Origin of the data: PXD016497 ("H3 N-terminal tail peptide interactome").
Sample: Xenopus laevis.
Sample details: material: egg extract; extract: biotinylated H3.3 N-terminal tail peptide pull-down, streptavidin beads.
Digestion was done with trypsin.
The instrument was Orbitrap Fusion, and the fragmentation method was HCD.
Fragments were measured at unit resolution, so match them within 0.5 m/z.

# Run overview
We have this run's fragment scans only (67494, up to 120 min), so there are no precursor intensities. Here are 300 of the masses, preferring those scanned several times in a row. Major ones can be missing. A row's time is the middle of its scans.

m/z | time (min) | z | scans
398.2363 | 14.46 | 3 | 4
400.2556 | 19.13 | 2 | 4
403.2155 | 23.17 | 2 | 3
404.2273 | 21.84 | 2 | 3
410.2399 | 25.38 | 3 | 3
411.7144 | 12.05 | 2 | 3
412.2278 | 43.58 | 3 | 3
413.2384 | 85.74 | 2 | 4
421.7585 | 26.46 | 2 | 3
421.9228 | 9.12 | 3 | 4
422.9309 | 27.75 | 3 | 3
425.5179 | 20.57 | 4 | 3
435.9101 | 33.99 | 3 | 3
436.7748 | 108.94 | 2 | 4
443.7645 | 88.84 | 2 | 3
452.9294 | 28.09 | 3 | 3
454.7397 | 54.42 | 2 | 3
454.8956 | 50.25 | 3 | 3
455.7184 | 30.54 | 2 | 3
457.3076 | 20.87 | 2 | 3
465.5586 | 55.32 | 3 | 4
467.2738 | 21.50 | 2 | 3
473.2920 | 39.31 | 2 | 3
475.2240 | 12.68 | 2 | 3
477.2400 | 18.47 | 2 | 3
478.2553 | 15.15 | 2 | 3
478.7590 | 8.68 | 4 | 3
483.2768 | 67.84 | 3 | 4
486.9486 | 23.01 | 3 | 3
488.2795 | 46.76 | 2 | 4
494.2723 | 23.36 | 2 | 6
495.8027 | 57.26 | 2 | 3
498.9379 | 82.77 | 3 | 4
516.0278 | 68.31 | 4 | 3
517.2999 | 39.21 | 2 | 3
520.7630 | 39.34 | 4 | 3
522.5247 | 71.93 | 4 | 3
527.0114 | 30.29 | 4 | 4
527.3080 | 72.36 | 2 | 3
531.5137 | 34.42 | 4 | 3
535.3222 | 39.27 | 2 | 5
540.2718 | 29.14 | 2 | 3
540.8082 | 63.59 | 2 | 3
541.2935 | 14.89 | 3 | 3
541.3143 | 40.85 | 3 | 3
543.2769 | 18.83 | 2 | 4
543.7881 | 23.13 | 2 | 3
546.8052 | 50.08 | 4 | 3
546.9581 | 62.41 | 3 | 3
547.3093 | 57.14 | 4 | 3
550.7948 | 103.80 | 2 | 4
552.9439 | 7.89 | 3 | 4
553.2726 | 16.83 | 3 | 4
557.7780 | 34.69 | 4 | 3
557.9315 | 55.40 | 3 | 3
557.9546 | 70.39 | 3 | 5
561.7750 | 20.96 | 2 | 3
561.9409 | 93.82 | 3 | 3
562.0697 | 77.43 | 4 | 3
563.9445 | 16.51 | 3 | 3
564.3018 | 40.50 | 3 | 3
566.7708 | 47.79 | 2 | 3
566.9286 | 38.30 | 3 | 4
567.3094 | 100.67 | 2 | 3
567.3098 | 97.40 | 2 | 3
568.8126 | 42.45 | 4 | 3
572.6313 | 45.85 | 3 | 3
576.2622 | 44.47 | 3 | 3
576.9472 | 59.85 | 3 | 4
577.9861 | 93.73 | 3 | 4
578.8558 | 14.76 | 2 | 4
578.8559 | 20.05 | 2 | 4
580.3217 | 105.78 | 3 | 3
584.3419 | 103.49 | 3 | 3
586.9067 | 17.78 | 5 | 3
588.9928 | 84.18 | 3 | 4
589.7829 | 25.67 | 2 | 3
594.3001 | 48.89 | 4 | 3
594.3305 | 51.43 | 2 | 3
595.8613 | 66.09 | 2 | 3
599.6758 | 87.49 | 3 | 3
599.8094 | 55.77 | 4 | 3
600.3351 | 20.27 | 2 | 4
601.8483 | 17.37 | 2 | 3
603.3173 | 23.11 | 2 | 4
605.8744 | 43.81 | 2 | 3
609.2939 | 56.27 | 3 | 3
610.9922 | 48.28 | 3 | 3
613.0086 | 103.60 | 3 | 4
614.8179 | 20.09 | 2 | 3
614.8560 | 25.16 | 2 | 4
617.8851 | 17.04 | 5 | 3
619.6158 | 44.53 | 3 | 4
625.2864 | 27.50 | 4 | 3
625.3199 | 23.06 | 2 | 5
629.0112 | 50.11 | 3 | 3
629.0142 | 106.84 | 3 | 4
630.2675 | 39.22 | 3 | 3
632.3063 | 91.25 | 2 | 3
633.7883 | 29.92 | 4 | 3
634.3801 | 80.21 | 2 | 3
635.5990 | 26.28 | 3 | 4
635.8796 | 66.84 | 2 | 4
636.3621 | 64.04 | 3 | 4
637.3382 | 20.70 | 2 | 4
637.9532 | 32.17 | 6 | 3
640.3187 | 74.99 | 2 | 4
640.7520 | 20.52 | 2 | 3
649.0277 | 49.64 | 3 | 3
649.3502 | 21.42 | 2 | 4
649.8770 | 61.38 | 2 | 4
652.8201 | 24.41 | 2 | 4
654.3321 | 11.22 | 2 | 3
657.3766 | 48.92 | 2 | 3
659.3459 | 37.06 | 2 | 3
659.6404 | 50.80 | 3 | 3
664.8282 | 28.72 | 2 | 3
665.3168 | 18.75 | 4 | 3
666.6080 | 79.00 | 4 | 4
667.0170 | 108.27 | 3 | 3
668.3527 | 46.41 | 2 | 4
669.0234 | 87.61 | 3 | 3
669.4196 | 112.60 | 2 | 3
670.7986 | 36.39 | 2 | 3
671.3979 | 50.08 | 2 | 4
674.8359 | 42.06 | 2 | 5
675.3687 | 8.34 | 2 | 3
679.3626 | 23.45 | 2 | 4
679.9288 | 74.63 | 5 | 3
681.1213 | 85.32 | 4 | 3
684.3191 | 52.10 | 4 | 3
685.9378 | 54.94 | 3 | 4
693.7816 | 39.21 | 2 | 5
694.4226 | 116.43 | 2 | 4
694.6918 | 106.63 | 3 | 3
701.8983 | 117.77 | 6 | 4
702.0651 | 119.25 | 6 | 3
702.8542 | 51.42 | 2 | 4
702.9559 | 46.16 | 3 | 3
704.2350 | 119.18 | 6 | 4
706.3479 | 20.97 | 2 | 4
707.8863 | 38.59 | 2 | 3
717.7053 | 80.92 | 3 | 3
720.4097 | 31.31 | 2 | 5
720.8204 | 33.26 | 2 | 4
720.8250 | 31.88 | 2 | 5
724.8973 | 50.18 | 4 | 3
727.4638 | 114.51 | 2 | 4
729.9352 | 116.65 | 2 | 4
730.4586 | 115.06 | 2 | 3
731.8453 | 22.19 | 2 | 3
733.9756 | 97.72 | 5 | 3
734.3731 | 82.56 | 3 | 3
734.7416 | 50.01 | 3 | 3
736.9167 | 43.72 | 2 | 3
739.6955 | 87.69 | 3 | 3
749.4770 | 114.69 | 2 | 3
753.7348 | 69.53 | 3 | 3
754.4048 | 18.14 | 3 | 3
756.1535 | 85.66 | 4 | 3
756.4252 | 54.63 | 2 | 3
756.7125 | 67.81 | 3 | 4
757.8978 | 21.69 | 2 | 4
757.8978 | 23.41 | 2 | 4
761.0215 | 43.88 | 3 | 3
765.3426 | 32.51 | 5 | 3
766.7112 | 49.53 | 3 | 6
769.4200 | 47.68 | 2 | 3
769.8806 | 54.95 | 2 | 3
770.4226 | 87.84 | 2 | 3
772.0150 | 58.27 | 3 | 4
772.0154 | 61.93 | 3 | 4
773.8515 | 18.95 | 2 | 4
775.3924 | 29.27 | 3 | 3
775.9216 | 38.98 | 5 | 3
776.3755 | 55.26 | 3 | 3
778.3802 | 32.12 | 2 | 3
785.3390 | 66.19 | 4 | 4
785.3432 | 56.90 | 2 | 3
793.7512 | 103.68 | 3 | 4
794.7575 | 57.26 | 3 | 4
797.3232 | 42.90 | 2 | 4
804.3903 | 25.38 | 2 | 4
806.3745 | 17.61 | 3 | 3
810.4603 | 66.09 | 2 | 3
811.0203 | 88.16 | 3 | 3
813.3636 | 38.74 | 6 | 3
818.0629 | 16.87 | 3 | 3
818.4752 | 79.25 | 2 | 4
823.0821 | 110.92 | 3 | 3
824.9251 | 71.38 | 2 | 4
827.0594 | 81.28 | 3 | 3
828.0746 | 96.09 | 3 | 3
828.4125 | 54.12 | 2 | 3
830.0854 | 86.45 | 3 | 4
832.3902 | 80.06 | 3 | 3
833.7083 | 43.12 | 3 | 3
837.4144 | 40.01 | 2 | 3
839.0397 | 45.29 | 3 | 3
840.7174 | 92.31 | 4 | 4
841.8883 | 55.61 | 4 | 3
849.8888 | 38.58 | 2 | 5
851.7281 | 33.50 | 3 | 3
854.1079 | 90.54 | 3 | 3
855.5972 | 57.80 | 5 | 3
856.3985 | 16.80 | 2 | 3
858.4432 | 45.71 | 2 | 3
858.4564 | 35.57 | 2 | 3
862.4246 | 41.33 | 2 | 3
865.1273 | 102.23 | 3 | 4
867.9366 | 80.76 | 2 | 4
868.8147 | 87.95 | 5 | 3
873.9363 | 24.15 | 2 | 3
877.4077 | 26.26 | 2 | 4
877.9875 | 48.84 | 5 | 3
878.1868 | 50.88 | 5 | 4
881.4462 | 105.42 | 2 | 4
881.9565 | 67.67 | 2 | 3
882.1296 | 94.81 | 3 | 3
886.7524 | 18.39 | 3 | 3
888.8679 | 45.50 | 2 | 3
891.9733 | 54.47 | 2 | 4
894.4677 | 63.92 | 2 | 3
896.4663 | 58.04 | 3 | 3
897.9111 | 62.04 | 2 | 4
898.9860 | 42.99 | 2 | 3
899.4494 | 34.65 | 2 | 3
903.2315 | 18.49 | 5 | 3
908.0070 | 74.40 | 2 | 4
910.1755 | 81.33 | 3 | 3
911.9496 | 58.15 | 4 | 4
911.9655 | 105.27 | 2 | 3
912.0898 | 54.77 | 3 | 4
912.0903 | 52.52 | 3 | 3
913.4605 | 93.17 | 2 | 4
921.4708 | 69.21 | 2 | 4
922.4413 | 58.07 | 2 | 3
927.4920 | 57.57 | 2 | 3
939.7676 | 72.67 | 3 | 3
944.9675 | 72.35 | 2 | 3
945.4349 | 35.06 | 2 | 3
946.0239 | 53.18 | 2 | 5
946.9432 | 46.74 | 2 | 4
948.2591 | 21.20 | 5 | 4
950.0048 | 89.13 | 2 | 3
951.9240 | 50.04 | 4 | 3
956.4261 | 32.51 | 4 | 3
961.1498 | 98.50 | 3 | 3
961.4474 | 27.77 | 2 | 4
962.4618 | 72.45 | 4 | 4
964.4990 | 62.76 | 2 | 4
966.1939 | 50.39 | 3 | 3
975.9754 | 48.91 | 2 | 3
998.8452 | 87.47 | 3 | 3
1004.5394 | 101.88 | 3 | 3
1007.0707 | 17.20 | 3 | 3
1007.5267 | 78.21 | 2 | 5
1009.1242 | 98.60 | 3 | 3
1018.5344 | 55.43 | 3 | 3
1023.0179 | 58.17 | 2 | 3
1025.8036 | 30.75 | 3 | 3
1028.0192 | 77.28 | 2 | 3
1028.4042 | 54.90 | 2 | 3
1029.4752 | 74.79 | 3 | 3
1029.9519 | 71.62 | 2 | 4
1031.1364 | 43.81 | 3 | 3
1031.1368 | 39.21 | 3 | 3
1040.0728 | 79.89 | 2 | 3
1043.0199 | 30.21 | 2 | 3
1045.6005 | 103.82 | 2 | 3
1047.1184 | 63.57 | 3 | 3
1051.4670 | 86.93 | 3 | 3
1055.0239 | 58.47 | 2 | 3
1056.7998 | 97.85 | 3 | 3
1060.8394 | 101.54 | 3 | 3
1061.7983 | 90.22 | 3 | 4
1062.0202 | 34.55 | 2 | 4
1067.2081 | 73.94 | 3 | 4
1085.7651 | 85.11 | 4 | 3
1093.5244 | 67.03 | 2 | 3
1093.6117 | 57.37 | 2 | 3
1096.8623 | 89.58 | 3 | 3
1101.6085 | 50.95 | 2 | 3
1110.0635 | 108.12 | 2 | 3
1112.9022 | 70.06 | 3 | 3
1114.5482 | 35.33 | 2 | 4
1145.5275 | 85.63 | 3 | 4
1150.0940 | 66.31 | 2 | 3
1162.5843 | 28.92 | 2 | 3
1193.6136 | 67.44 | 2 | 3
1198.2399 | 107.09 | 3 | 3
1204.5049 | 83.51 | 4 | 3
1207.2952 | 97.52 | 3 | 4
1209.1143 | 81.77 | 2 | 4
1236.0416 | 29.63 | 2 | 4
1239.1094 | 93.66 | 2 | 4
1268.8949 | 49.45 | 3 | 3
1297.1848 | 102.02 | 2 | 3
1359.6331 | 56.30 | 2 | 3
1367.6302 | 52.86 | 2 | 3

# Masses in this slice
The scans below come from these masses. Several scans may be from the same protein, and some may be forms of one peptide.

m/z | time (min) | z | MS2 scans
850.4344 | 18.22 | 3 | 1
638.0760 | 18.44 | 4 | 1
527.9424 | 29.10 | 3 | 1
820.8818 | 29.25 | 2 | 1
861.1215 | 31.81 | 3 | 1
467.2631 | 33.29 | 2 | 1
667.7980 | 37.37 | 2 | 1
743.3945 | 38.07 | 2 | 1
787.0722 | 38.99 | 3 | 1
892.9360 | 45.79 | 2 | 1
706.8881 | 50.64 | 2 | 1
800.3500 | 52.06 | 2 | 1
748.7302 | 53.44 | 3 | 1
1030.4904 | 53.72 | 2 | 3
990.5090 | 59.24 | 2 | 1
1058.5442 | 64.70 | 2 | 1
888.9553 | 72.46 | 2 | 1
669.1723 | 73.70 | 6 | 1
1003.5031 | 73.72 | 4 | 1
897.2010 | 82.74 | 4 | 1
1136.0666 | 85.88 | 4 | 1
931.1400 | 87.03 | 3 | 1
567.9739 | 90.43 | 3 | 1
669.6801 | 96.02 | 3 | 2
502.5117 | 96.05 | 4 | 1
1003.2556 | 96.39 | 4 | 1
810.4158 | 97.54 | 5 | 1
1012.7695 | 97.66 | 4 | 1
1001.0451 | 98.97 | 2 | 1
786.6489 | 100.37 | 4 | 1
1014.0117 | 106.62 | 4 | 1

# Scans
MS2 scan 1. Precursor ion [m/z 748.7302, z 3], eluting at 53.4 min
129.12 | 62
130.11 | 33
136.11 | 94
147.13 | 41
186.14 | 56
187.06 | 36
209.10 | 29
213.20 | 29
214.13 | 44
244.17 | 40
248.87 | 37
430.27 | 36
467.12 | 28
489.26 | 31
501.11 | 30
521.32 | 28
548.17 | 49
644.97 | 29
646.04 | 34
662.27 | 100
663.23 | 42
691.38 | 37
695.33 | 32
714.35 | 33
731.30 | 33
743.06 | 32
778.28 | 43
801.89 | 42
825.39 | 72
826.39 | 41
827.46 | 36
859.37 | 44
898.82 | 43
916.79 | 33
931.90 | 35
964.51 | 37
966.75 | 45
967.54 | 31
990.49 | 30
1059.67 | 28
Peak labels:
y6+ 662.27
imm. Y 136.11
y7+ 825.39
y1-H2O+ 129.12
a2+ 186.14
y5+ 548.17
y17++ 966.75
b2+ 214.13
b7+ 778.28
y6+ isotope 663.23
y1+ 147.13
y7+ isotope 826.39
b9+ 964.51
b6+ 691.38
precursor-H2O+++ 743.06
b12-H2O++ or y17+++ 644.97
b10-H2O+ 1059.67
Rank 1: NVVHQLSVSLNDLYNGTSRK (prob. 90%)
Protein: DnaJ heat shock protein family (Hsp40) member A4 L homeolog (dnaja4.L, Q7SZ03)

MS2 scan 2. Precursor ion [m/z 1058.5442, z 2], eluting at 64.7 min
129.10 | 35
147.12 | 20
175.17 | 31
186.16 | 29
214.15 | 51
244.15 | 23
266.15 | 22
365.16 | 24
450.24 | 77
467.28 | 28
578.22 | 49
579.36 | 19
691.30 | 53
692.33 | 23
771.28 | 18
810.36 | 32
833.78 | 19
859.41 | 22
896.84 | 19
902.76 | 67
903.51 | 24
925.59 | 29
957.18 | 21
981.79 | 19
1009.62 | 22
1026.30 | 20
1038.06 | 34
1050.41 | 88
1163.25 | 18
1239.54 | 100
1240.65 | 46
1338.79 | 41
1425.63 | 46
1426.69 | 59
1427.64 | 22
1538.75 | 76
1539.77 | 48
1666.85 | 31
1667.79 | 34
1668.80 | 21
Against scan 1, the neutral mass is about 128.09 Da lighter. Recurring here: that scan's b2+ and b6+. Shifted by that mass, divided by the ion's charge: that scan's y17++ to 902.76 (y16++ here).
Peak labels:
y11+ 1239.54
precursor-NH3++ 1050.41
b4+ 450.24
y14+ 1538.75
y16++ 902.76
b6+ 691.30
b2+ 214.15
b5+ 578.22
y14+ isotope 1539.77
y13+ 1425.63
y11+ isotope 1240.65
y12+ 1338.79
y15+ isotope 1667.79
y7+ 810.36
y1+ 175.17
y15+ 1666.85
a2+ 186.16
y8+ 925.59
b6+ isotope 692.33
y2-H2O+ 244.15
b8-H2O+ 859.41
b5+ isotope 579.36
y15++ 833.78
Rank 1: NVVHQLSVSLNDLYNGTSR (prob. 99%)
Protein: DnaJ heat shock protein family (Hsp40) member A4 L homeolog (dnaja4.L, Q7SZ03)

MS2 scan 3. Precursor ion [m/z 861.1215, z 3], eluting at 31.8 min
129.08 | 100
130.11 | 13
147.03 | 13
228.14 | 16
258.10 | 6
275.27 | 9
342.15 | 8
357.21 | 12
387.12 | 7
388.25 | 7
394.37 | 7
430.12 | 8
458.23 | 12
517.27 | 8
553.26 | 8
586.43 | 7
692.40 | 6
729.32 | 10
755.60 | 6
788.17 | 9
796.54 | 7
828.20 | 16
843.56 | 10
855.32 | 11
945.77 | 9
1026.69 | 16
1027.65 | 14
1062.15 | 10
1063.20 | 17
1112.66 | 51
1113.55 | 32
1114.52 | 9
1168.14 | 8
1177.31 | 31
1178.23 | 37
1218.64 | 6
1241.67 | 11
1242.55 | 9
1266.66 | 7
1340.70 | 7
Peak labels:
y1-H2O+ 129.08
y10+ or y20++ 1112.66
y21++ 1177.31
y18++ 1026.69
b2+ 228.14
y1+ 147.03
b3+ 357.21
b4+ 458.23
b11+ 1241.67
b7+ 855.32
y19++ 1062.15
y6+ 729.32
b11+ isotope 1242.55
y2+ 275.27
y4+ 517.27
y21-H2O++ 1168.14
a4+ 430.12
b12+ 1340.70
y2-NH3+ 258.10
b6+ 692.40
y14++ 755.60
Rank 1: VKETAYYDTLGVKPNATPDEIKK picked at isotope +1 (prob. 85%); or something unlisted (prob. 15%)
Protein: DnaJ heat shock protein family (Hsp40) member A4 L homeolog (dnaja4.L, Q7SZ03)

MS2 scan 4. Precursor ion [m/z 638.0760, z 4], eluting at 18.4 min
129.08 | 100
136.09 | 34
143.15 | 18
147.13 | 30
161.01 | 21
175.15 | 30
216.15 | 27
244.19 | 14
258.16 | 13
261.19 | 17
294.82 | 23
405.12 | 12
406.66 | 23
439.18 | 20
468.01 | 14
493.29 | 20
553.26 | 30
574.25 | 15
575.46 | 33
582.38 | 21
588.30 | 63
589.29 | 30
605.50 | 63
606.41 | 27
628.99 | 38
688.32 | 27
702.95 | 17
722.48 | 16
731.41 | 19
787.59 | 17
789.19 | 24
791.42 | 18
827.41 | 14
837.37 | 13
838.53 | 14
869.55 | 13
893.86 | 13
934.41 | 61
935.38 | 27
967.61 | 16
Peak labels:
y1-H2O+ 129.08
y8+ 934.41
b20+++ 628.99
imm. Y 136.09
y10++ or y17+++ 575.46
y1+ 147.13
y4+ 553.26
y8+ isotope 935.38
a2+ 161.01
y14++ 731.41
y13++ 702.95
y2+ 261.19
y14-H2O++ 722.48
y2-NH3+ 244.19
y8++ 468.01
b8+ 827.41
y7+ 837.37
Rank 1: STNGEKPLSSSGAALSKPGNLEYNK (prob. 90%)
Protein: Nuclear pore complex protein Nup50 (nup50.L, Q6DEC7)

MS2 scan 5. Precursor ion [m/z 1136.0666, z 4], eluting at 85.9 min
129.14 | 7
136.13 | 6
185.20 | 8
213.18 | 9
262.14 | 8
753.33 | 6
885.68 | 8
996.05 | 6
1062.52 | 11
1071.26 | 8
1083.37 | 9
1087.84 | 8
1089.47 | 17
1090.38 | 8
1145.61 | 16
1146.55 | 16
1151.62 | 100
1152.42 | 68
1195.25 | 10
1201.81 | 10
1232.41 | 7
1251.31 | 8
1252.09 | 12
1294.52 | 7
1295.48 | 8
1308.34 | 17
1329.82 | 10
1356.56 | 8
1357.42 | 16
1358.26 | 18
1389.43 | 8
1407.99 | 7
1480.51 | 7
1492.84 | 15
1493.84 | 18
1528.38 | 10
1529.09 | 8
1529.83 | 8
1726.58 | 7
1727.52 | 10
Peak labels:
y30+++ 1151.62
b28-H2O++ 1493.84
b10+ 1089.47
y22++ 1357.42
y25++ 1492.84
y27+++ 1062.52
y26++ 1528.38
y19++ 1201.81
b2+ 213.18
a2+ 185.20
b10+ isotope 1090.38
b10-H2O+ 1071.26
b13+ 1356.56
y20++ 1251.31
y17++ 1087.84
y30++ 1726.58
y34+++ 1294.52
y1-H2O+ 129.14
imm. Y 136.13
Rank 1: IVFNGEGDQEPGLEAGDVVIVLDQKEHDIYQRQDNDLIMK picked at isotope +1 (prob. 75%); or IVFNGEGDQEPGLEAGDVVIVLDQKEHDIYQRQDN(deam)DLIMK (prob. 5%); or something unlisted (prob. 20%)
Protein: DnaJ heat shock protein family (Hsp40) member A4 L homeolog (dnaja4.L, Q7SZ03)

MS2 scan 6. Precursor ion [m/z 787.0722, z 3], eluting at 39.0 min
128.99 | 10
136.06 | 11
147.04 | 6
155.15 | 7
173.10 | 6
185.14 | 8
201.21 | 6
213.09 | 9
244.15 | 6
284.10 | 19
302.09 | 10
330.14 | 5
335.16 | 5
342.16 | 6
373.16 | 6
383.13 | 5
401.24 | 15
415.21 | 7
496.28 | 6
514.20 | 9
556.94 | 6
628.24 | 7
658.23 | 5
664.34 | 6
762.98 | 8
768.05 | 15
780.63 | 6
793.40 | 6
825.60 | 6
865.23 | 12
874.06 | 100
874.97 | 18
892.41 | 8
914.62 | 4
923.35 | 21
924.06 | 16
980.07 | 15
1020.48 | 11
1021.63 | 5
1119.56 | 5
Peak labels:
y16++ 874.06
y17++ 923.35
b3-H2O+ 284.10
b4+ 401.24
y14++ 768.05
y18++ 980.07
y9+ 1020.48
b3+ 302.09
b5+ 514.20
y8+ 892.41
b2-H2O+ 155.15
y6+ 664.34
b2+ 173.10
y7+ 793.40
y1+ 147.04
a4+ 373.16
b5-H2O+ 496.28
b4-H2O+ 383.13
y9+ isotope 1021.63
y10+ 1119.56
y3+ 335.16
y17-H2O++ 914.62
Rank 1: ATEVLVPDSQEAVKVENSQTSK (prob. 99%)
Protein: replication Timing regulatory factor 1 S homeolog isoform X1 (rif1.S, A0A1L8EP28)

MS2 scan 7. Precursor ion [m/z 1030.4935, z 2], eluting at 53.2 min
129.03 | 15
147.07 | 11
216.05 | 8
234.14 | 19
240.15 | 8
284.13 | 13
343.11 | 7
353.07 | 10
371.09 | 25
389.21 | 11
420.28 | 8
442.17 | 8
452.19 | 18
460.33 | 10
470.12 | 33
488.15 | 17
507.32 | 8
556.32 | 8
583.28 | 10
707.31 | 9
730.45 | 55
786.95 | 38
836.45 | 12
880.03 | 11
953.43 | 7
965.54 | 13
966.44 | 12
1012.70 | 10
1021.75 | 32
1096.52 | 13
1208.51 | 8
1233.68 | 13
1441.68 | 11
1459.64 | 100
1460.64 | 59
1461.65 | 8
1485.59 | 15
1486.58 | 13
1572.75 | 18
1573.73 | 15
Peak labels:
y13+ 1459.64
y13+ isotope 1460.64
y13++ 730.45
y14++ 786.95
b5-H2O+ 470.12
precursor-H2O++ 1021.75
b4-H2O+ 371.09
y2+ 234.14
y14+ 1572.75
b5+ 488.15
y14+ isotope 1573.73
y1-H2O+ 129.03
y9+ 965.54
y10+ 1096.52
y11+ 1233.68
b3-H2O+ 284.13
y8+ 836.45
y16++ 880.03
y13-H2O+ 1441.68
y1+ 147.07
b4+ 389.21
a5+ 460.33
b6-H2O+ 583.28
y7+ 707.31
y2-H2O+ 216.05
y5+ 507.32
y4+ 420.28
Rank 1: ETASVLPEHMEESLSSVSK (prob. 99%)
Protein: Nuclear pore complex protein Nup133 (XELAEV_18018579mg, A0A974DD84)

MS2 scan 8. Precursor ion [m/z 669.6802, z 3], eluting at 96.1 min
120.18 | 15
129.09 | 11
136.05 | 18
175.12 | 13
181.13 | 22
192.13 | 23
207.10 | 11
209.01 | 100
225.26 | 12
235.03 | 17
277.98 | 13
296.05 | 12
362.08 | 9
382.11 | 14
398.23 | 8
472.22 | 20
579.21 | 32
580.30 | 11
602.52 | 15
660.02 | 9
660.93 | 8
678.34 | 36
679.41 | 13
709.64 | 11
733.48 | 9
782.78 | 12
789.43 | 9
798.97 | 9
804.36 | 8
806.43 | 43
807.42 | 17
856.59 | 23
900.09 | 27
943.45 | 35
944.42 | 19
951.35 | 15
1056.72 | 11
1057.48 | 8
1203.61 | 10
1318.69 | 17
Peak labels:
b2+ 209.01
y7+ 806.43
y6+ 678.34
y8+ 943.45
y5+ 579.21
y15++ 900.09
y14++ 856.59
a2+ 181.13
y8++ 472.22
y8+ isotope 944.42
y11+ 1318.69
y7+ isotope 807.42
y10++ 602.52
b8+ 951.35
imm. F 120.18
y6+ isotope 679.41
y1+ 175.12
b3-H2O+ 277.98
y13++ 782.78
b3+ 296.05
y5+ isotope 580.30
y12++ 709.64
y10+ 1203.61
y11++ 660.02
y7-NH3+ 789.43
b7+ 804.36
Rank 1: AHSFFVDFLHQVGLFSR (prob. 99%)
Protein: Nuclear pore complex protein Nup133 (XELAEV_18018579mg, A0A974DD84)

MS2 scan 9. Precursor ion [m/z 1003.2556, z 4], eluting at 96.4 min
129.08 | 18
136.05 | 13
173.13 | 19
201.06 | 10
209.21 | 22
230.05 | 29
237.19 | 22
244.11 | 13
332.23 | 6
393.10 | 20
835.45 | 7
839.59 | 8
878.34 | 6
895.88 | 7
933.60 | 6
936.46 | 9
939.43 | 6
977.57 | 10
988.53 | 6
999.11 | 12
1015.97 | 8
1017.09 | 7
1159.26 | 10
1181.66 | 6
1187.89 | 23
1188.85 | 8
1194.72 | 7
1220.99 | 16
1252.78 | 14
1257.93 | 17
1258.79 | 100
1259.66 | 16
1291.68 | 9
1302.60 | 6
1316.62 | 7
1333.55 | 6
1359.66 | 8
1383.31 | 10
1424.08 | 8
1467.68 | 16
Peak labels:
b23++ or y34+++ 1258.79
y21++ or y32+++ 1187.89
b2+ 237.19
a2+ 209.21
y26++ 1467.68
y33+++ 1220.99
y34-H2O+++ 1252.78
imm. Y 136.05
precursor-H2O++++ 999.11
y3++ 201.06
y31+++ 1159.26
y11-NH3+ or y35+++ 1291.68
y7+ 936.46
y25++ 1424.08
b23+++ 839.59
y24++ 1359.66
b8+ 835.45
b24++ 1316.62
b17++ 933.60
b3-H2O+ 332.23
y23++ 1302.60
Rank 1: HVLVSLGEKLSEDEVETLLSAHEDAN(deam)GSINYEELIR (prob. 50%); or HVLVSLGEKLSEDEVETLLSAHEDANGSINYEELIR picked at isotope +1 (prob. 35%); or something unlisted (prob. 15%)
Protein: MGC84744 protein (myl6.L, Q68ET0)

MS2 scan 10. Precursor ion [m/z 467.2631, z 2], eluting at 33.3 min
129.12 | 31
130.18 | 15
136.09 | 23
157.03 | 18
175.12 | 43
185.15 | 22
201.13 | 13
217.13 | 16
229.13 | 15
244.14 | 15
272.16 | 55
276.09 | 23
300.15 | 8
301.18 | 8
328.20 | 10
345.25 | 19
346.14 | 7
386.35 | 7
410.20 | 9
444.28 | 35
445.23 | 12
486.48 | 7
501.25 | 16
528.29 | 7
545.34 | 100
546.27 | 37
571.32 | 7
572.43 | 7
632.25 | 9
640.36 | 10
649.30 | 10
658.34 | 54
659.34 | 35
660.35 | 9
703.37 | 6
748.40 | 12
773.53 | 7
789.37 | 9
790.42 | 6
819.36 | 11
Peak labels:
y5+ 545.34
y6+ 658.34
y1+ 175.12
y5+ isotope 546.27
y4+ 444.28
b3+ 276.09
y3+ 345.25
y1-H2O+ 157.03
y2-NH3+ 229.13
y4+ isotope 445.23
y6-H2O+ 640.36
y3-NH3+ 328.20
y7+ 789.37
y7-H2O++ 386.35
y5-NH3+ 528.29
b6-H2O+ 571.32
Rank 1: SGMLTVVAR (prob. 99%)
Protein: Nuclear pore complex protein Nup133 (XELAEV_18018579mg, A0A974DD84)

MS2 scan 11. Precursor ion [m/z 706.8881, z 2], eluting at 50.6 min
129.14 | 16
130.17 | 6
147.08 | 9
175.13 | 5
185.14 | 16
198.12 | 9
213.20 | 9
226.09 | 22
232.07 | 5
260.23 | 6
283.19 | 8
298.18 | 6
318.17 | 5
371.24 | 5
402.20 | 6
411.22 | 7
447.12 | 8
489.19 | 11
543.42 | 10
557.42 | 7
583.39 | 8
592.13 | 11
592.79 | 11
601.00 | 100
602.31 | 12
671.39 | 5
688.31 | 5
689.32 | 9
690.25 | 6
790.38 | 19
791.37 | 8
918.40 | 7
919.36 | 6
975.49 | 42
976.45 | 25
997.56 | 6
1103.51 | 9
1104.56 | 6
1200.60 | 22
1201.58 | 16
Peak labels:
y12++ 601.00
y10+ 975.49
y10+ isotope 976.45
y12+ 1200.60
y8+ 790.38
a2+ 185.14
y12+ isotope 1201.58
y6+ 602.31
y5+ 489.19
y11-H2O++ 543.42
b2+ 213.20
y11+ 1103.51
y8+ isotope 791.37
y9+ 918.40
y11+ isotope 1104.56
y4+ 402.20
y2+ 232.07
y1+ 175.13
Rank 1: VLPQGQGMLSGIGR (prob. 99%)
Protein: Nuclear pore complex protein Nup133 (XELAEV_18018579mg, A0A974DD84)

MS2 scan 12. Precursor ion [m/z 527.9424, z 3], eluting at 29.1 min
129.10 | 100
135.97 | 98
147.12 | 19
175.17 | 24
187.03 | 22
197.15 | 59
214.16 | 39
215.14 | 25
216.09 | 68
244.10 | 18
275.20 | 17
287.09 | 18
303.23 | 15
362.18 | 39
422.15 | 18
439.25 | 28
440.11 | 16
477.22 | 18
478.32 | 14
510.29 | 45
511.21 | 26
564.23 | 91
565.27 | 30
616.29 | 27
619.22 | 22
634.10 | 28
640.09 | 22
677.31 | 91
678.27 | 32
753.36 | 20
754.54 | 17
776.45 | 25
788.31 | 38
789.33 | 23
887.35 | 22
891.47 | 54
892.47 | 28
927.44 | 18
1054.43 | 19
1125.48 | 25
Peak labels:
y1-H2O+ 129.10
imm. Y 135.97
y6+ 677.31
y5+ 564.23
y8+ 891.47
y3+ 362.18
a2+ 214.16
b7-H2O+ 788.31
y6+ isotope 678.27
y5+ isotope 565.27
b4-H2O+ 439.25
y8+ isotope 892.47
y10+ 1125.48
y7+ 776.45
b7-H2O+ isotope 789.33
b8-H2O+ 887.35
y9+ 1054.43
y1+ 147.12
y4+ 477.22
y2+ 275.20
Rank 1: QISQAYDVLSDSKK (prob. 99%)
Protein: DnaJ heat shock protein family (Hsp40) member A4 L homeolog (dnaja4.L, Q7SZ03)

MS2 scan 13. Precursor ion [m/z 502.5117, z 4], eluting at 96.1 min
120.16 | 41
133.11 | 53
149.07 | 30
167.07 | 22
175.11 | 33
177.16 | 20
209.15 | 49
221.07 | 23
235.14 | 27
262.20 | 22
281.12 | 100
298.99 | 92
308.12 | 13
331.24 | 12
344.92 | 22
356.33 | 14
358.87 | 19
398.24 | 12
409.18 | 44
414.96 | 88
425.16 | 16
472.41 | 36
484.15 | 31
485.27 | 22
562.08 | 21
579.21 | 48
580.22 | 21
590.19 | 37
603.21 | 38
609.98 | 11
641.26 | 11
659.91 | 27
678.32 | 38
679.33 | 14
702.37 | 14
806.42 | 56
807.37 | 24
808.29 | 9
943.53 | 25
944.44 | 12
Same neutral mass as scan 8, in a different charge state and at about the same time. The peaks in common include that scan's b2+, y1+, y5+, y6+, y7+, y8+, y8++ and y11++.
Peak labels:
y7+ 806.42
b2+ 209.15
y5+ 579.21
y3+ 409.18
imm. F 120.16
y6+ 678.32
b5+ 590.19
y8++ 472.41
y1+ 175.11
b3++ 149.07
y11++ 659.91
y8+ 943.53
y7+ isotope 807.37
y2+ 262.20
y5+ isotope 580.22
b4-H2O+ 425.16
y6+ isotope 679.33
y8+ isotope 944.44
Rank 1: AHSFFVDFLHQVGLFSR (prob. 99%)
Protein: Nuclear pore complex protein Nup133 (XELAEV_18018579mg, A0A974DD84)

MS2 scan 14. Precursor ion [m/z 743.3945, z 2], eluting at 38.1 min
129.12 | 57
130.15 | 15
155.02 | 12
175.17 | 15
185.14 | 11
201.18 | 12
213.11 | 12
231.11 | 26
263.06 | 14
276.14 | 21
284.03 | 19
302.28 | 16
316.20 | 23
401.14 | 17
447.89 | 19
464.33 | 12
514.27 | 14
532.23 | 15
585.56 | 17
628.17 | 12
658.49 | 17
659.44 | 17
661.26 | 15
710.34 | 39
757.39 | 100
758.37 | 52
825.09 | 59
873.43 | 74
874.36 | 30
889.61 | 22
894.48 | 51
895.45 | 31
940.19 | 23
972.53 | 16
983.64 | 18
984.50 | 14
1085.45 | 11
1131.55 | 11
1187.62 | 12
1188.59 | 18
Against scan 6, the neutral mass is about 873.42 Da lighter. The peaks in common include scan 6's b3+, b4+ and b5+.
Peak labels:
y8+ 873.43
y1-H2O+ 129.12
b9-H2O+ 894.48
b7+ 710.34
b9-H2O+ isotope 895.45
y8+ isotope 874.36
b3-H2O+ 284.03
b4+ 401.14
y9+ 972.53
b3+ 302.28
y6+ 661.26
b5+ 514.27
b2-H2O+ 155.02
y10+ 1085.45
Rank 1: ATEVLVPDSQEAVK (prob. 90%)
Protein: replication Timing regulatory factor 1 S homeolog isoform X1 (rif1.S, A0A1L8EP28)

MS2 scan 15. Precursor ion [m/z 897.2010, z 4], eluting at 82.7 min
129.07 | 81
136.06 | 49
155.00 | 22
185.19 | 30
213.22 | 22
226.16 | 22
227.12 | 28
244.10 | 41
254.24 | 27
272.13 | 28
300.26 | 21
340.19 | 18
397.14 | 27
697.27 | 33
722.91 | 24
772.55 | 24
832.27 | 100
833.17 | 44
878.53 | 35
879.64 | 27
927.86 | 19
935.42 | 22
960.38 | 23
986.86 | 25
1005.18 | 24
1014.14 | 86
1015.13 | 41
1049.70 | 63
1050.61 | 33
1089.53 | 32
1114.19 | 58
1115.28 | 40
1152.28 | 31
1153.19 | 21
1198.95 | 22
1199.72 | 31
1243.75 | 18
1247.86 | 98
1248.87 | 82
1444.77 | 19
Peak labels:
b8+ or y22+++ 832.27
y22++ 1247.86
y17++ 1014.14
y18++ 1049.70
y19++ 1114.19
imm. Y 136.06
y14++ 878.53
b10+ 1089.53
a2+ 185.19
y17-H2O++ 1005.18
y11++ 722.91
y12++ 772.55
y7+ or b9+ 960.38
b2+ 213.22
y21++ 1198.95
y11+ 1444.77
b12+ 1243.75
Rank 1: IVFNGEGDQEPGLEAGDVVIVLDQKEHDIYQR picked at isotope +3 (prob. 90%)
Protein: DnaJ heat shock protein family (Hsp40) member A4 L homeolog (dnaja4.L, Q7SZ03)

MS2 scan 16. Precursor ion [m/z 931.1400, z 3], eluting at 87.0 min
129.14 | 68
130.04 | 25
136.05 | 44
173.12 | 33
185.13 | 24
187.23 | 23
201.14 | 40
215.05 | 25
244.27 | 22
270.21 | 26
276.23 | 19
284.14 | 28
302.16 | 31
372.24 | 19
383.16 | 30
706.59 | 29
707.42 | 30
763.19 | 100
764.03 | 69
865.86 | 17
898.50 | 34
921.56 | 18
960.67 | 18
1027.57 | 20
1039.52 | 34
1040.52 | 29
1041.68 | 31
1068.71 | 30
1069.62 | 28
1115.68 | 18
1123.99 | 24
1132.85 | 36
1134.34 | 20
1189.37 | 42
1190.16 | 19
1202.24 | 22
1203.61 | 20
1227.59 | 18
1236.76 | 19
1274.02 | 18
Peak labels:
y1-H2O+ 129.14
imm. Y 136.05
y20++ 1189.37
b2+ 201.14
y19++ 1132.85
a2+ 173.12
b3+ 302.16
y18++ 1068.71
b3-H2O+ 284.14
y9+ 1134.34
y21-H2O++ 1236.76
b7++ 372.24
y16++ 960.67
Rank 1: AETLLQSEELNSLKTNSYFEFSLK (prob. 90%)
Protein: Nuclear pore complex protein Nup133 (XELAEV_18018579mg, A0A974DD84)

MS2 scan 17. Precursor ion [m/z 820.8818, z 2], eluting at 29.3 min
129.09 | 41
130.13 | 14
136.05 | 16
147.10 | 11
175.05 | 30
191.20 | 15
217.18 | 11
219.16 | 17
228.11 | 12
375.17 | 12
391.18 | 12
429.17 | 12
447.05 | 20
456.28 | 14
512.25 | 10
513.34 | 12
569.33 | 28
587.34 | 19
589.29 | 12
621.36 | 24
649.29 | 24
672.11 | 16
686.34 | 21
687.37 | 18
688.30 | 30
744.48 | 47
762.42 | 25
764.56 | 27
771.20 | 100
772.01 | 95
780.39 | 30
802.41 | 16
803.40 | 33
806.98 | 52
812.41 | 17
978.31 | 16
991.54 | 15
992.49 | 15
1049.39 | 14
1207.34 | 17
Peak labels: no assignments
Rank 1: no confident match

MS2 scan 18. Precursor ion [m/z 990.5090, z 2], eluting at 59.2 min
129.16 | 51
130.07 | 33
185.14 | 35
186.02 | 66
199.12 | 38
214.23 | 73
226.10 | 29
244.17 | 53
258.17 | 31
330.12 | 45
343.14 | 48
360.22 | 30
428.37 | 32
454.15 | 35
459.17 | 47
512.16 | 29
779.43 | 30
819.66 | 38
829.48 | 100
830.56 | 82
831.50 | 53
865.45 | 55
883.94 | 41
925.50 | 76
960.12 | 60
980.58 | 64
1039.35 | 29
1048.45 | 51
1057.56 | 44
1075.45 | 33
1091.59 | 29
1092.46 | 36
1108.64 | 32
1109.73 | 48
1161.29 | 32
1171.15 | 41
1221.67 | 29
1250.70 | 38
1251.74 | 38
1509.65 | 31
Peak labels:
b2+ 214.23
a2+ 186.02
y8+ 980.58
y7+ 865.45
y1-H2O+ 129.16
b3+ 343.14
y15++ 883.94
y14++ 819.66
b4-NH3+ 454.15
y9+ 1108.64
y13+ 1509.65
y6-H2O++ 360.22
y10+ 1221.67
y9-NH3+ 1091.59
Rank 1: NVEQSSNLQDQLNHLLK (prob. 90%)
Protein: BLOC-1-related complex subunit 7 (XELAEV_18036923mg, A0A974CBE7)

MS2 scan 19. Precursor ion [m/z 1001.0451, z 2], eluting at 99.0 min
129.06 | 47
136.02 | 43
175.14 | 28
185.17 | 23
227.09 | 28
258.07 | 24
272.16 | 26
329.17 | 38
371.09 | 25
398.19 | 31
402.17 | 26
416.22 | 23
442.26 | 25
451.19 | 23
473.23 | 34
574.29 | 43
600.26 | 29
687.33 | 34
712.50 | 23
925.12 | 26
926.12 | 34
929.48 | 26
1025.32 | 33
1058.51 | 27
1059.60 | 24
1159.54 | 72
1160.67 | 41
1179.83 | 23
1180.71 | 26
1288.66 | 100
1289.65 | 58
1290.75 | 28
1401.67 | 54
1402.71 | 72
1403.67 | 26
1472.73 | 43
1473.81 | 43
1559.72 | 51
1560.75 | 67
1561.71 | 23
Peak labels:
y11+ 1288.66
y10+ 1159.54
y11+ isotope 1289.65
y12+ 1401.67
y14+ 1559.72
y5+ 574.29
y13+ 1472.73
y13+ isotope 1473.81
y10+ isotope 1160.67
b4+ 329.17
y6+ 687.33
y4+ 473.23
b7+ 600.26
y1+ 175.14
y9+ 1058.51
b3+ 272.16
y3+ 402.17
y8+ 929.48
b5+ 442.26
b2+ 185.17
Rank 1: IASGLSALETEELLTALNR (prob. 99%)
Protein: replication Timing regulatory factor 1 S homeolog isoform X1 (rif1.S, A0A1L8EP28)

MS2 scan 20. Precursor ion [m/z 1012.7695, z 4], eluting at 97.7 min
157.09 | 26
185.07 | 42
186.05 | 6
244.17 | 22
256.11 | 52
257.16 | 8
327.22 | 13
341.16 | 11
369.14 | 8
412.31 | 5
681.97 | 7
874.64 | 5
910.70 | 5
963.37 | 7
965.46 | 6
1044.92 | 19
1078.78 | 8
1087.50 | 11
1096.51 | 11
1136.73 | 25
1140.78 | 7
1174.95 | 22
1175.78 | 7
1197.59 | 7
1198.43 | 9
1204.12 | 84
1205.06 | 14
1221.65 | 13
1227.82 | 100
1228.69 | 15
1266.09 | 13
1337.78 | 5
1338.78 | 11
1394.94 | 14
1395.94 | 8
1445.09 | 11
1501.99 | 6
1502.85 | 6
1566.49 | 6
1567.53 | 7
Peak labels:
b3+ 256.11
b2+ 185.07
a2+ 157.09
y19-H2O++ 1136.73
y2+ 244.17
y29+++ 1174.95
y26+++ 1044.92
y23++ 1394.94
y18++ 1096.51
a4+ 341.16
y9+ 1078.78
b4+ 369.14
y24+++ 963.37
y8+ 965.46
y25++ 1501.99
y26++ 1566.49
y15++ 910.70
a5+ 412.31
Rank 1: LAALASDFQEDVLQEKVEEIAEQEHFLLHQETLPK (prob. 98%)
Protein: Nuclear pore complex protein Nup133 (XELAEV_18018579mg, A0A974DD84)

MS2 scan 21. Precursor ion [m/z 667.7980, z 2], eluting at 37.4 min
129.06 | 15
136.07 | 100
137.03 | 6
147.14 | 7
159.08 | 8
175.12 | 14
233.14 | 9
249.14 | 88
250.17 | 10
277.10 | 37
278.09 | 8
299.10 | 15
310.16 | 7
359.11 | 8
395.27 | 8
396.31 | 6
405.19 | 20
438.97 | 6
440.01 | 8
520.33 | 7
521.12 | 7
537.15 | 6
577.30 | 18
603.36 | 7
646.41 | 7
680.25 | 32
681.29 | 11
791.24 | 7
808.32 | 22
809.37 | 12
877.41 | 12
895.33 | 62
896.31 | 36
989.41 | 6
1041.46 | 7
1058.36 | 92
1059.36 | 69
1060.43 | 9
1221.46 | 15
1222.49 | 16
Peak labels:
imm. Y 136.07
y9+ 1058.36
a2+ 249.14
y9+ isotope 1059.36
y8+ 895.33
b2+ 277.10
y8+ isotope 896.31
y6+ 680.25
y7+ 808.32
y3+ 405.19
y5+ 577.30
y10+ 1221.46
y1+ 175.12
y8-H2O+ 877.41
y7+ isotope 809.37
y6+ isotope 681.29
y4+ 520.33
y9-NH3+ 1041.46
y7-NH3+ 791.24
Rank 1: IYYSQCGDVMR (prob. 99%)
Protein: MGC84744 protein (myl6.L, Q68ET0)

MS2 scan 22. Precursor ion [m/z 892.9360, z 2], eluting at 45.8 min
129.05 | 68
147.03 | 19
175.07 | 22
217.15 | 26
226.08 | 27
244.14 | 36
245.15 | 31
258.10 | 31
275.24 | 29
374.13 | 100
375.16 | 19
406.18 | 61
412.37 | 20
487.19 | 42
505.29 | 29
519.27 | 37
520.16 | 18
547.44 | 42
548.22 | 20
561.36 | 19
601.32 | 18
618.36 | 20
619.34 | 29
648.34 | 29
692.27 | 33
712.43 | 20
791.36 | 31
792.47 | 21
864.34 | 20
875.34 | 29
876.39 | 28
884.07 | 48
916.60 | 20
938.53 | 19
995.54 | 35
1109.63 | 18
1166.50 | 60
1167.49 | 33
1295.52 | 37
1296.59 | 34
Peak labels:
y11+ 1166.50
precursor-H2O++ 884.07
y4-NH3+ 487.19
b10++ 547.44
y12+ 1295.52
y9+ 995.54
y12+ isotope 1296.59
y11+ isotope 1167.49
y6+ 692.27
y7+ 791.36
a6+ or y12++ 648.34
b5+ 619.34
y1+ 175.07
y7+ isotope 792.47
y13++ 712.43
y8+ 938.53
y5+ 561.36
y10+ 1109.63
b5-H2O+ 601.32
Rank 1: VFDKEGNGFVMGSEIR (prob. 99%)
Protein: a variant or close relative of MGC84744 protein (myl6.L, Q68ET0)

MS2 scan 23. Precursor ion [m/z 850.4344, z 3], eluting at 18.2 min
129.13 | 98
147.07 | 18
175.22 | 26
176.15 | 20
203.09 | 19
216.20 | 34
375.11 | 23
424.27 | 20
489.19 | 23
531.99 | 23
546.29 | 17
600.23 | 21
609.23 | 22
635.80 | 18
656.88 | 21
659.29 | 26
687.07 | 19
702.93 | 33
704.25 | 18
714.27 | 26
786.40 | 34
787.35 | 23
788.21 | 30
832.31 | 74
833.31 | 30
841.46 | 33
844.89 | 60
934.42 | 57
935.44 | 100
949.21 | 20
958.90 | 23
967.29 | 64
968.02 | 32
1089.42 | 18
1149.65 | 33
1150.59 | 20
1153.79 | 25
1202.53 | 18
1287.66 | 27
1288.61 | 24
Same neutral mass as scan 4, at another charge and at about the same time. The peaks in common include that scan's y1+, y8+ and y13++.
Peak labels:
y1-H2O+ 129.13
y19++ 967.29
y8+ 934.42
y13++ 702.93
y10+ 1149.65
y23+++ 788.21
b14+ 1287.66
b7+ 714.27
b14+ isotope 1288.61
y9++ 531.99
b5+ 489.19
b13++ 609.23
b6-NH3+ or b13-NH3++ 600.23
y3+ 424.27
y10+ isotope 1150.59
y1+ 147.07
b14-NH3++ or b14-H2O++ 635.80
b24++ 1202.53
y16+++ 546.29
Rank 1: STNGEKPLSSSGAALSKPGNLEYNK (prob. 90%)
Protein: Nuclear pore complex protein Nup50 (nup50.L, Q6DEC7)

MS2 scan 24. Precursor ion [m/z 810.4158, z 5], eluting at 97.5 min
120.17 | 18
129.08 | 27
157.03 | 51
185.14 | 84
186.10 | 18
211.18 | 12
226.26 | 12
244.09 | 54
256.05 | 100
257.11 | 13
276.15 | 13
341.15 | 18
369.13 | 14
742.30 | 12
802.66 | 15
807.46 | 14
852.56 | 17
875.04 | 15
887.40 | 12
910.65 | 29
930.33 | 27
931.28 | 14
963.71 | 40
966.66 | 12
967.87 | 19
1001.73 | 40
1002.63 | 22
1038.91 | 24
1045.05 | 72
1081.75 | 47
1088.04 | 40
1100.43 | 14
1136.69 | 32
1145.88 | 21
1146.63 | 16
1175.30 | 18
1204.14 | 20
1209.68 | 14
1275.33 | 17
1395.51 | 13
The same neutral mass as scan 20, at another charge and at about the same time. The peaks in common include that scan's b2+, b3+, b4+, y2+ and y15++.
Peak labels:
b3+ 256.05
b2+ 185.14
y2+ 244.09
a2+ 157.03
y25+++ 1001.73
y28+++ or y19-H2O++ 1136.69
y15++ 910.65
y23+++ 930.33
y1-H2O+ 129.08
y19++ 1145.88
a4+ 341.15
imm. F 120.17
y7+ 852.56
y14++ 875.04
b4+ 369.13
y20++ 1209.68
y2-H2O+ 226.26
Rank 1: LAALASDFQEDVLQEKVEEIAEQEHFLLHQETLPK (prob. 90%)
Protein: Nuclear pore complex protein Nup133 (XELAEV_18018579mg, A0A974DD84)

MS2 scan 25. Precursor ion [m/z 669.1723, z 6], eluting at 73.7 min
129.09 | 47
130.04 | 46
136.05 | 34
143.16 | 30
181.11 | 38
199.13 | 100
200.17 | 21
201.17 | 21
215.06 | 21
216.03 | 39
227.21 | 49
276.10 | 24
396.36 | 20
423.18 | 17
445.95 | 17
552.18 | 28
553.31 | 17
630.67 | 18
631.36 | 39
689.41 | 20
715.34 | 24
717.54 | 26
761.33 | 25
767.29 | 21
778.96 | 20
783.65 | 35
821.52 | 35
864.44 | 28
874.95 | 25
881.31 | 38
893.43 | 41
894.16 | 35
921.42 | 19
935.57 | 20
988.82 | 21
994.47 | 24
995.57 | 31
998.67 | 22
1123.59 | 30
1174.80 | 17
Peak labels:
a2+ 199.13
b2+ 227.21
y1-H2O+ 129.09
y7+ 881.31
y22+++ 894.16
y20+++ 821.52
y19+++ 783.65
y9+ 1123.59
y4+ 552.18
y8+ 994.47
y2+ 276.10
y6+ 767.29
y10++ or b12++ 630.67
y19++ 1174.80
y3+ 423.18
Rank 1: LLSQPASQHGQLAAFLQAHDHLSWLHELNSQEFEK (prob. 90%)
Protein: Nuclear pore complex protein Nup133 (XELAEV_18018579mg, A0A974DD84)

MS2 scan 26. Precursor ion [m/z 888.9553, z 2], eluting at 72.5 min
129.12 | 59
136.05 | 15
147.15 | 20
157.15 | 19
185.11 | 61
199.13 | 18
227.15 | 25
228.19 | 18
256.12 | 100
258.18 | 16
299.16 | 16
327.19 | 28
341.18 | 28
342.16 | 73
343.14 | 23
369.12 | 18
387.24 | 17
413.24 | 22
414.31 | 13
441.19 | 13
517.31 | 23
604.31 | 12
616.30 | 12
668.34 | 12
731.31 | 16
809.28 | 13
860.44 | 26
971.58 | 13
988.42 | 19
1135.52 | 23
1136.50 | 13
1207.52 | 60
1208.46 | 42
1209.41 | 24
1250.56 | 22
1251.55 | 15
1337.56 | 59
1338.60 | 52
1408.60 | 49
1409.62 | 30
Against scan 24, this peptide measures about 2271.15 Da lighter. Recurring here: that scan's b2+, b3+ and b4+.
Peak labels:
b3+ 256.12
b2+ 185.11
y1-H2O+ 129.12
y11+ 1337.56
y11+ isotope 1338.60
y12+ 1408.60
y12+ isotope 1409.62
a4+ 341.18
y7+ 860.44
y9+ 1135.52
y4+ 517.31
y10+ 1250.56
y1+ 147.15
y8+ 988.42
a2+ 157.15
b4+ 369.12
y3-NH3+ 387.24
y2-H2O+ 258.18
y6+ 731.31
y10+ isotope 1251.55
y9+ isotope 1136.50
y5+ 616.30
Rank 1: LAALASDFQEDVLQEK (prob. 99%)
Protein: Nuclear pore complex protein Nup133 (XELAEV_18018579mg, A0A974DD84)

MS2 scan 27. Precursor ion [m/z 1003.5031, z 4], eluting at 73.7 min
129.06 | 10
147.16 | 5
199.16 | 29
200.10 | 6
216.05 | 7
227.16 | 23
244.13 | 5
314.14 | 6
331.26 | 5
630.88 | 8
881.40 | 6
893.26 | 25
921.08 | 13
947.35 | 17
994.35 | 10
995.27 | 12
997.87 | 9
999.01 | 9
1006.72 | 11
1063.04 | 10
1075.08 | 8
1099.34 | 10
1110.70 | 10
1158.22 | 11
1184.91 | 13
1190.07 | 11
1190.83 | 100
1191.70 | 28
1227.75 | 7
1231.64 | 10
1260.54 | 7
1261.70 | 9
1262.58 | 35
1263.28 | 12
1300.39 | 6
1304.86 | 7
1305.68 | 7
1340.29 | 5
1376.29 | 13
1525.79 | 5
Peak labels:
a2+ 199.16
b2+ 227.16
y30+++ 1158.22
y16++ 1006.72
y28-H2O+++ 1099.34
y8+ 994.35
y18++ 1110.70
y1-H2O+ 129.06
y17++ 1075.08
y21++ 1304.86
y7+ 881.40
b3+ 314.14
y22++ 1340.29
y1+ 147.16
Rank 1: LLSQPASQHGQLAAFLQAHDHLSWLHELNSQEFEK picked at isotope +1 (prob. 45%); or LLSQPASQHGQLAAFLQ(deam)AHDHLSWLHELNSQEFEK (prob. 20%); or LLSQPASQ(deam)HGQLAAFLQAHDHLSWLHELNSQEFEK (prob. 5%); or LLSQ(deam)PASQHGQLAAFLQAHDHLSWLHELNSQEFEK (prob. 5%); or something unlisted (prob. 25%)
Protein: Nuclear pore complex protein Nup133 (XELAEV_18018579mg, A0A974DD84), if the peptide is right

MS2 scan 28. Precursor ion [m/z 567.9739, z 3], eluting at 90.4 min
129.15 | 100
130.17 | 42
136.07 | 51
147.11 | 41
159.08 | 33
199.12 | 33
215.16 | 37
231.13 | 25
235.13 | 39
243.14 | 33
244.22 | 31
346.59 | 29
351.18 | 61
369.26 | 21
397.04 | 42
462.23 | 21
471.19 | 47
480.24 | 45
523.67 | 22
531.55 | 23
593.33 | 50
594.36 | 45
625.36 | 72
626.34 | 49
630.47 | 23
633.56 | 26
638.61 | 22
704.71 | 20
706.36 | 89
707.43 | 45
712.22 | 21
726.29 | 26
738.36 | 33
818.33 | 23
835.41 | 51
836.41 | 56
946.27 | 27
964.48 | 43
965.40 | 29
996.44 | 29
Peak labels:
y1-H2O+ 129.15
y6+ 706.36
b6+ 625.36
y3+ 351.18
y7+ 835.41
y5+ 593.33
b4+ 471.19
y6+ isotope 707.43
y4+ 480.24
y8+ 964.48
y1+ 147.11
a2+ 215.16
b2+ 243.14
b7+ 738.36
b9+ 996.44
y8+ isotope 965.40
y4-H2O+ 462.23
b13++ 704.71
Rank 1: NKDLPGLEELLEGFK (prob. 99%)
Protein: MGC84744 protein (myl6.L, Q68ET0)

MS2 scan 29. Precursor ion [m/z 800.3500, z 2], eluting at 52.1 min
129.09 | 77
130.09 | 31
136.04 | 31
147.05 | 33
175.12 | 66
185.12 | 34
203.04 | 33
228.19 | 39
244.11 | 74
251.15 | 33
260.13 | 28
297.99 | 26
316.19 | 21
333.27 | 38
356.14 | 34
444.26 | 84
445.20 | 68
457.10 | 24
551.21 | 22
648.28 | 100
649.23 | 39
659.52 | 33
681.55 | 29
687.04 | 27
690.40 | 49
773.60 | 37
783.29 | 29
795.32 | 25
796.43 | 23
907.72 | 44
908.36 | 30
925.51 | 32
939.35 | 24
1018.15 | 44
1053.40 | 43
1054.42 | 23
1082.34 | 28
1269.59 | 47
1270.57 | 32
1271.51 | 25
Peak labels:
y5+ 648.28
y1-H2O+ 129.09
a2+ 175.12
y11+ 1269.59
y9+ 1053.40
y5+ isotope 649.23
y2+ 333.27
b2-H2O+ 185.12
b2+ 203.04
y1+ 147.05
y11+ isotope 1270.57
y6+ 795.32
y8+ 939.35
y9+ isotope 1054.42
y4+ 551.21
y2-NH3+ 316.19
Rank 1: AMQSENGSFPSMWK (prob. 99%)
Protein: RPA-interacting protein A (rpain-a, Q9W704)

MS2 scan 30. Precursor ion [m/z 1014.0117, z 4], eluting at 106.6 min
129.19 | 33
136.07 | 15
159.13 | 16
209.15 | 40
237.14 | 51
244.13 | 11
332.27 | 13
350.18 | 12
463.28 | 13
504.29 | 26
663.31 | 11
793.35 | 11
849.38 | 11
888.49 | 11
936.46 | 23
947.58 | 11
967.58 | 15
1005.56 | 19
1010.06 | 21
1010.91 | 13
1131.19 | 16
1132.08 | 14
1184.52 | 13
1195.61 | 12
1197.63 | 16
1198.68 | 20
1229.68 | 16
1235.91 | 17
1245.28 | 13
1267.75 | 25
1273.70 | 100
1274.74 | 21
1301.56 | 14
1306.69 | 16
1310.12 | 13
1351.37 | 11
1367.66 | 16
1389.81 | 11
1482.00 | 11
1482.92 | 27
Peak labels:
b2+ 237.14
a2+ 209.15
y7+ 936.46
y11-NH3+ 1306.69
y32+++ 1197.63
y17++ 967.58
imm. Y 136.07
b4+ 463.28
y22++ 1245.28
b6++ or b3-H2O+ 332.27
y21++ 1195.61
b3+ 350.18
b6+ 663.31
y15++ 888.49
y26++ 1482.00
b17++ 947.58
b8+ 849.38
Rank 1: HVLISLGEKLTEDEVETLLSAHEDANGCINYEELIR (prob. 90%)
Protein: a variant or close relative of MGC84744 protein (myl6.L, Q68ET0)

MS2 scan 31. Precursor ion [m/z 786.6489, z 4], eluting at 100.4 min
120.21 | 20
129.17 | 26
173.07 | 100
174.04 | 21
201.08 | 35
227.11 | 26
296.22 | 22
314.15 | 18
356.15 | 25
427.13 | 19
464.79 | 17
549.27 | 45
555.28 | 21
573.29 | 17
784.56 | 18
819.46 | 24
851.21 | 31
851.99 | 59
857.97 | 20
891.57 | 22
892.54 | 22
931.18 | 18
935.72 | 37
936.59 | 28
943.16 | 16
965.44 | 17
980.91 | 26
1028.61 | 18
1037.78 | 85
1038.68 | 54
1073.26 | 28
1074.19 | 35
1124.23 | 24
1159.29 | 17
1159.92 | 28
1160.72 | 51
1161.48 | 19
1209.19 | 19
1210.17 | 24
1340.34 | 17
Peak labels:
y18++ 1037.78
y16++ 935.72
y19++ 1073.26
y1-H2O+ 129.17
y7+ 891.57
b5-H2O+ 555.28
imm. F 120.21
y23+++ 857.97
y8+ 1028.61
y13++ 784.56
b5+ 573.29
b8++ 464.79
Rank 1: WAESVPEEAAGFSNTSLILLHQLEDKMK (prob. 90%)
Protein: Nuclear pore complex protein Nup133 (XELAEV_18018579mg, A0A974DD84)

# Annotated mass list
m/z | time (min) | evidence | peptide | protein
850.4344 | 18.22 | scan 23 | STNGEKPLSSSGAALSKPGNLEYNK | nup50.L
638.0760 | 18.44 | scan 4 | STNGEKPLSSSGAALSKPGNLEYNK | nup50.L
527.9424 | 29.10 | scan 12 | QISQAYDVLSDSKK | dnaja4.L
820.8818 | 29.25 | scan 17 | unlabelled | -
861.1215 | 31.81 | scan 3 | VKETAYYDTLGVKPNATPDEIKK picked at isotope +1 | dnaja4.L
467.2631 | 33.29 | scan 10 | SGMLTVVAR | Nuclear pore complex protein Nup133 (A0A974DD84)
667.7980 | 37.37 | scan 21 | IYYSQCGDVMR | myl6.L
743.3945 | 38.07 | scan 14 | ATEVLVPDSQEAVK | rif1.S
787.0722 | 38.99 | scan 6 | ATEVLVPDSQEAVKVENSQTSK | rif1.S
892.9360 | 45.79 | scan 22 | VFDKEGNGFVMGSEIR | a variant or close relative of myl6.L
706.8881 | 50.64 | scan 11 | VLPQGQGMLSGIGR | Nuclear pore complex protein Nup133 (A0A974DD84)
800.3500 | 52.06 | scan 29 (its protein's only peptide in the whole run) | AMQSENGSFPSMWK | rpain-a (rests on one peptide)
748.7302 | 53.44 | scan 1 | NVVHQLSVSLNDLYNGTSRK | dnaja4.L
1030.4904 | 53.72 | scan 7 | ETASVLPEHMEESLSSVSK | Nuclear pore complex protein Nup133 (A0A974DD84)
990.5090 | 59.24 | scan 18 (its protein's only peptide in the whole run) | NVEQSSNLQDQLNHLLK | BLOC-1-related complex subunit 7 (A0A974CBE7) (rests on one peptide)
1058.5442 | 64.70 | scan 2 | NVVHQLSVSLNDLYNGTSR | dnaja4.L
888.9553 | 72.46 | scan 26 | LAALASDFQEDVLQEK | Nuclear pore complex protein Nup133 (A0A974DD84)
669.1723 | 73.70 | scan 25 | LLSQPASQHGQLAAFLQAHDHLSWLHELNSQEFEK | Nuclear pore complex protein Nup133 (A0A974DD84)
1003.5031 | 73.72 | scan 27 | LLSQPASQHGQLAAFLQAHDHLSWLHELNSQEFEK picked at isotope +1 (only a guess) | Nuclear pore complex protein Nup133 (A0A974DD84), if the peptide is right
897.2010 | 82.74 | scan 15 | IVFNGEGDQEPGLEAGDVVIVLDQKEHDIYQR picked at isotope +3 | dnaja4.L
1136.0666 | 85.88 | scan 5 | IVFNGEGDQEPGLEAGDVVIVLDQKEHDIYQRQDNDLIMK picked at isotope +1 (uncertain) | dnaja4.L
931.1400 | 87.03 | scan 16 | AETLLQSEELNSLKTNSYFEFSLK | Nuclear pore complex protein Nup133 (A0A974DD84)
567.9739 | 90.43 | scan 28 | NKDLPGLEELLEGFK | myl6.L
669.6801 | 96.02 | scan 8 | AHSFFVDFLHQVGLFSR | Nuclear pore complex protein Nup133 (A0A974DD84)
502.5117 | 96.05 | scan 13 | AHSFFVDFLHQVGLFSR | Nuclear pore complex protein Nup133 (A0A974DD84)
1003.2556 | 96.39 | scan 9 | HVLVSLGEKLSEDEVETLLSAHEDAN(deam)GSINYEELIR (uncertain) | myl6.L
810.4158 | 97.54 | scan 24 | LAALASDFQEDVLQEKVEEIAEQEHFLLHQETLPK | Nuclear pore complex protein Nup133 (A0A974DD84)
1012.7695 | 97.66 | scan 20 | LAALASDFQEDVLQEKVEEIAEQEHFLLHQETLPK | Nuclear pore complex protein Nup133 (A0A974DD84)
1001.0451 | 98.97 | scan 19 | IASGLSALETEELLTALNR | rif1.S
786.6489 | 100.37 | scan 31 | WAESVPEEAAGFSNTSLILLHQLEDKMK | Nuclear pore complex protein Nup133 (A0A974DD84)
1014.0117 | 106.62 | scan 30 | HVLISLGEKLTEDEVETLLSAHEDANGCINYEELIR | a variant or close relative of myl6.L

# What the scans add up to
- Scans 1, 2, 3, 5, 12 and 15: 6 peptides of DnaJ heat shock protein family (Hsp40) member A4 L homeolog (dnaja4.L, Q7SZ03). These scans cover residues 2-24, 47-60, 107-126 and 223-262 of its 397 residues.
- Scans 6, 14 and 19: 3 peptides of replication Timing regulatory factor 1 S homeolog isoform X1 (rif1.S, A0A1L8EP28). These scans cover residues 90-108 and 1227-1248 of its 2326 residues.
- Scans 7, 8, 10, 11, 13, 16, 20, 24, 25, 26 and 31: 9 peptides of Nuclear pore complex protein Nup133 (XELAEV_18018579mg, A0A974DD84). These scans cover residues 235-248, 458-485, 565-609, 898-932, 960-994 and 1106-1129 of its 1140 residues. Scan 27 may belong here too.
- Scans 9, 21, 22, 28 and 30: 5 peptides of MGC84744 protein (myl6.L, Q68ET0) or of its close relatives.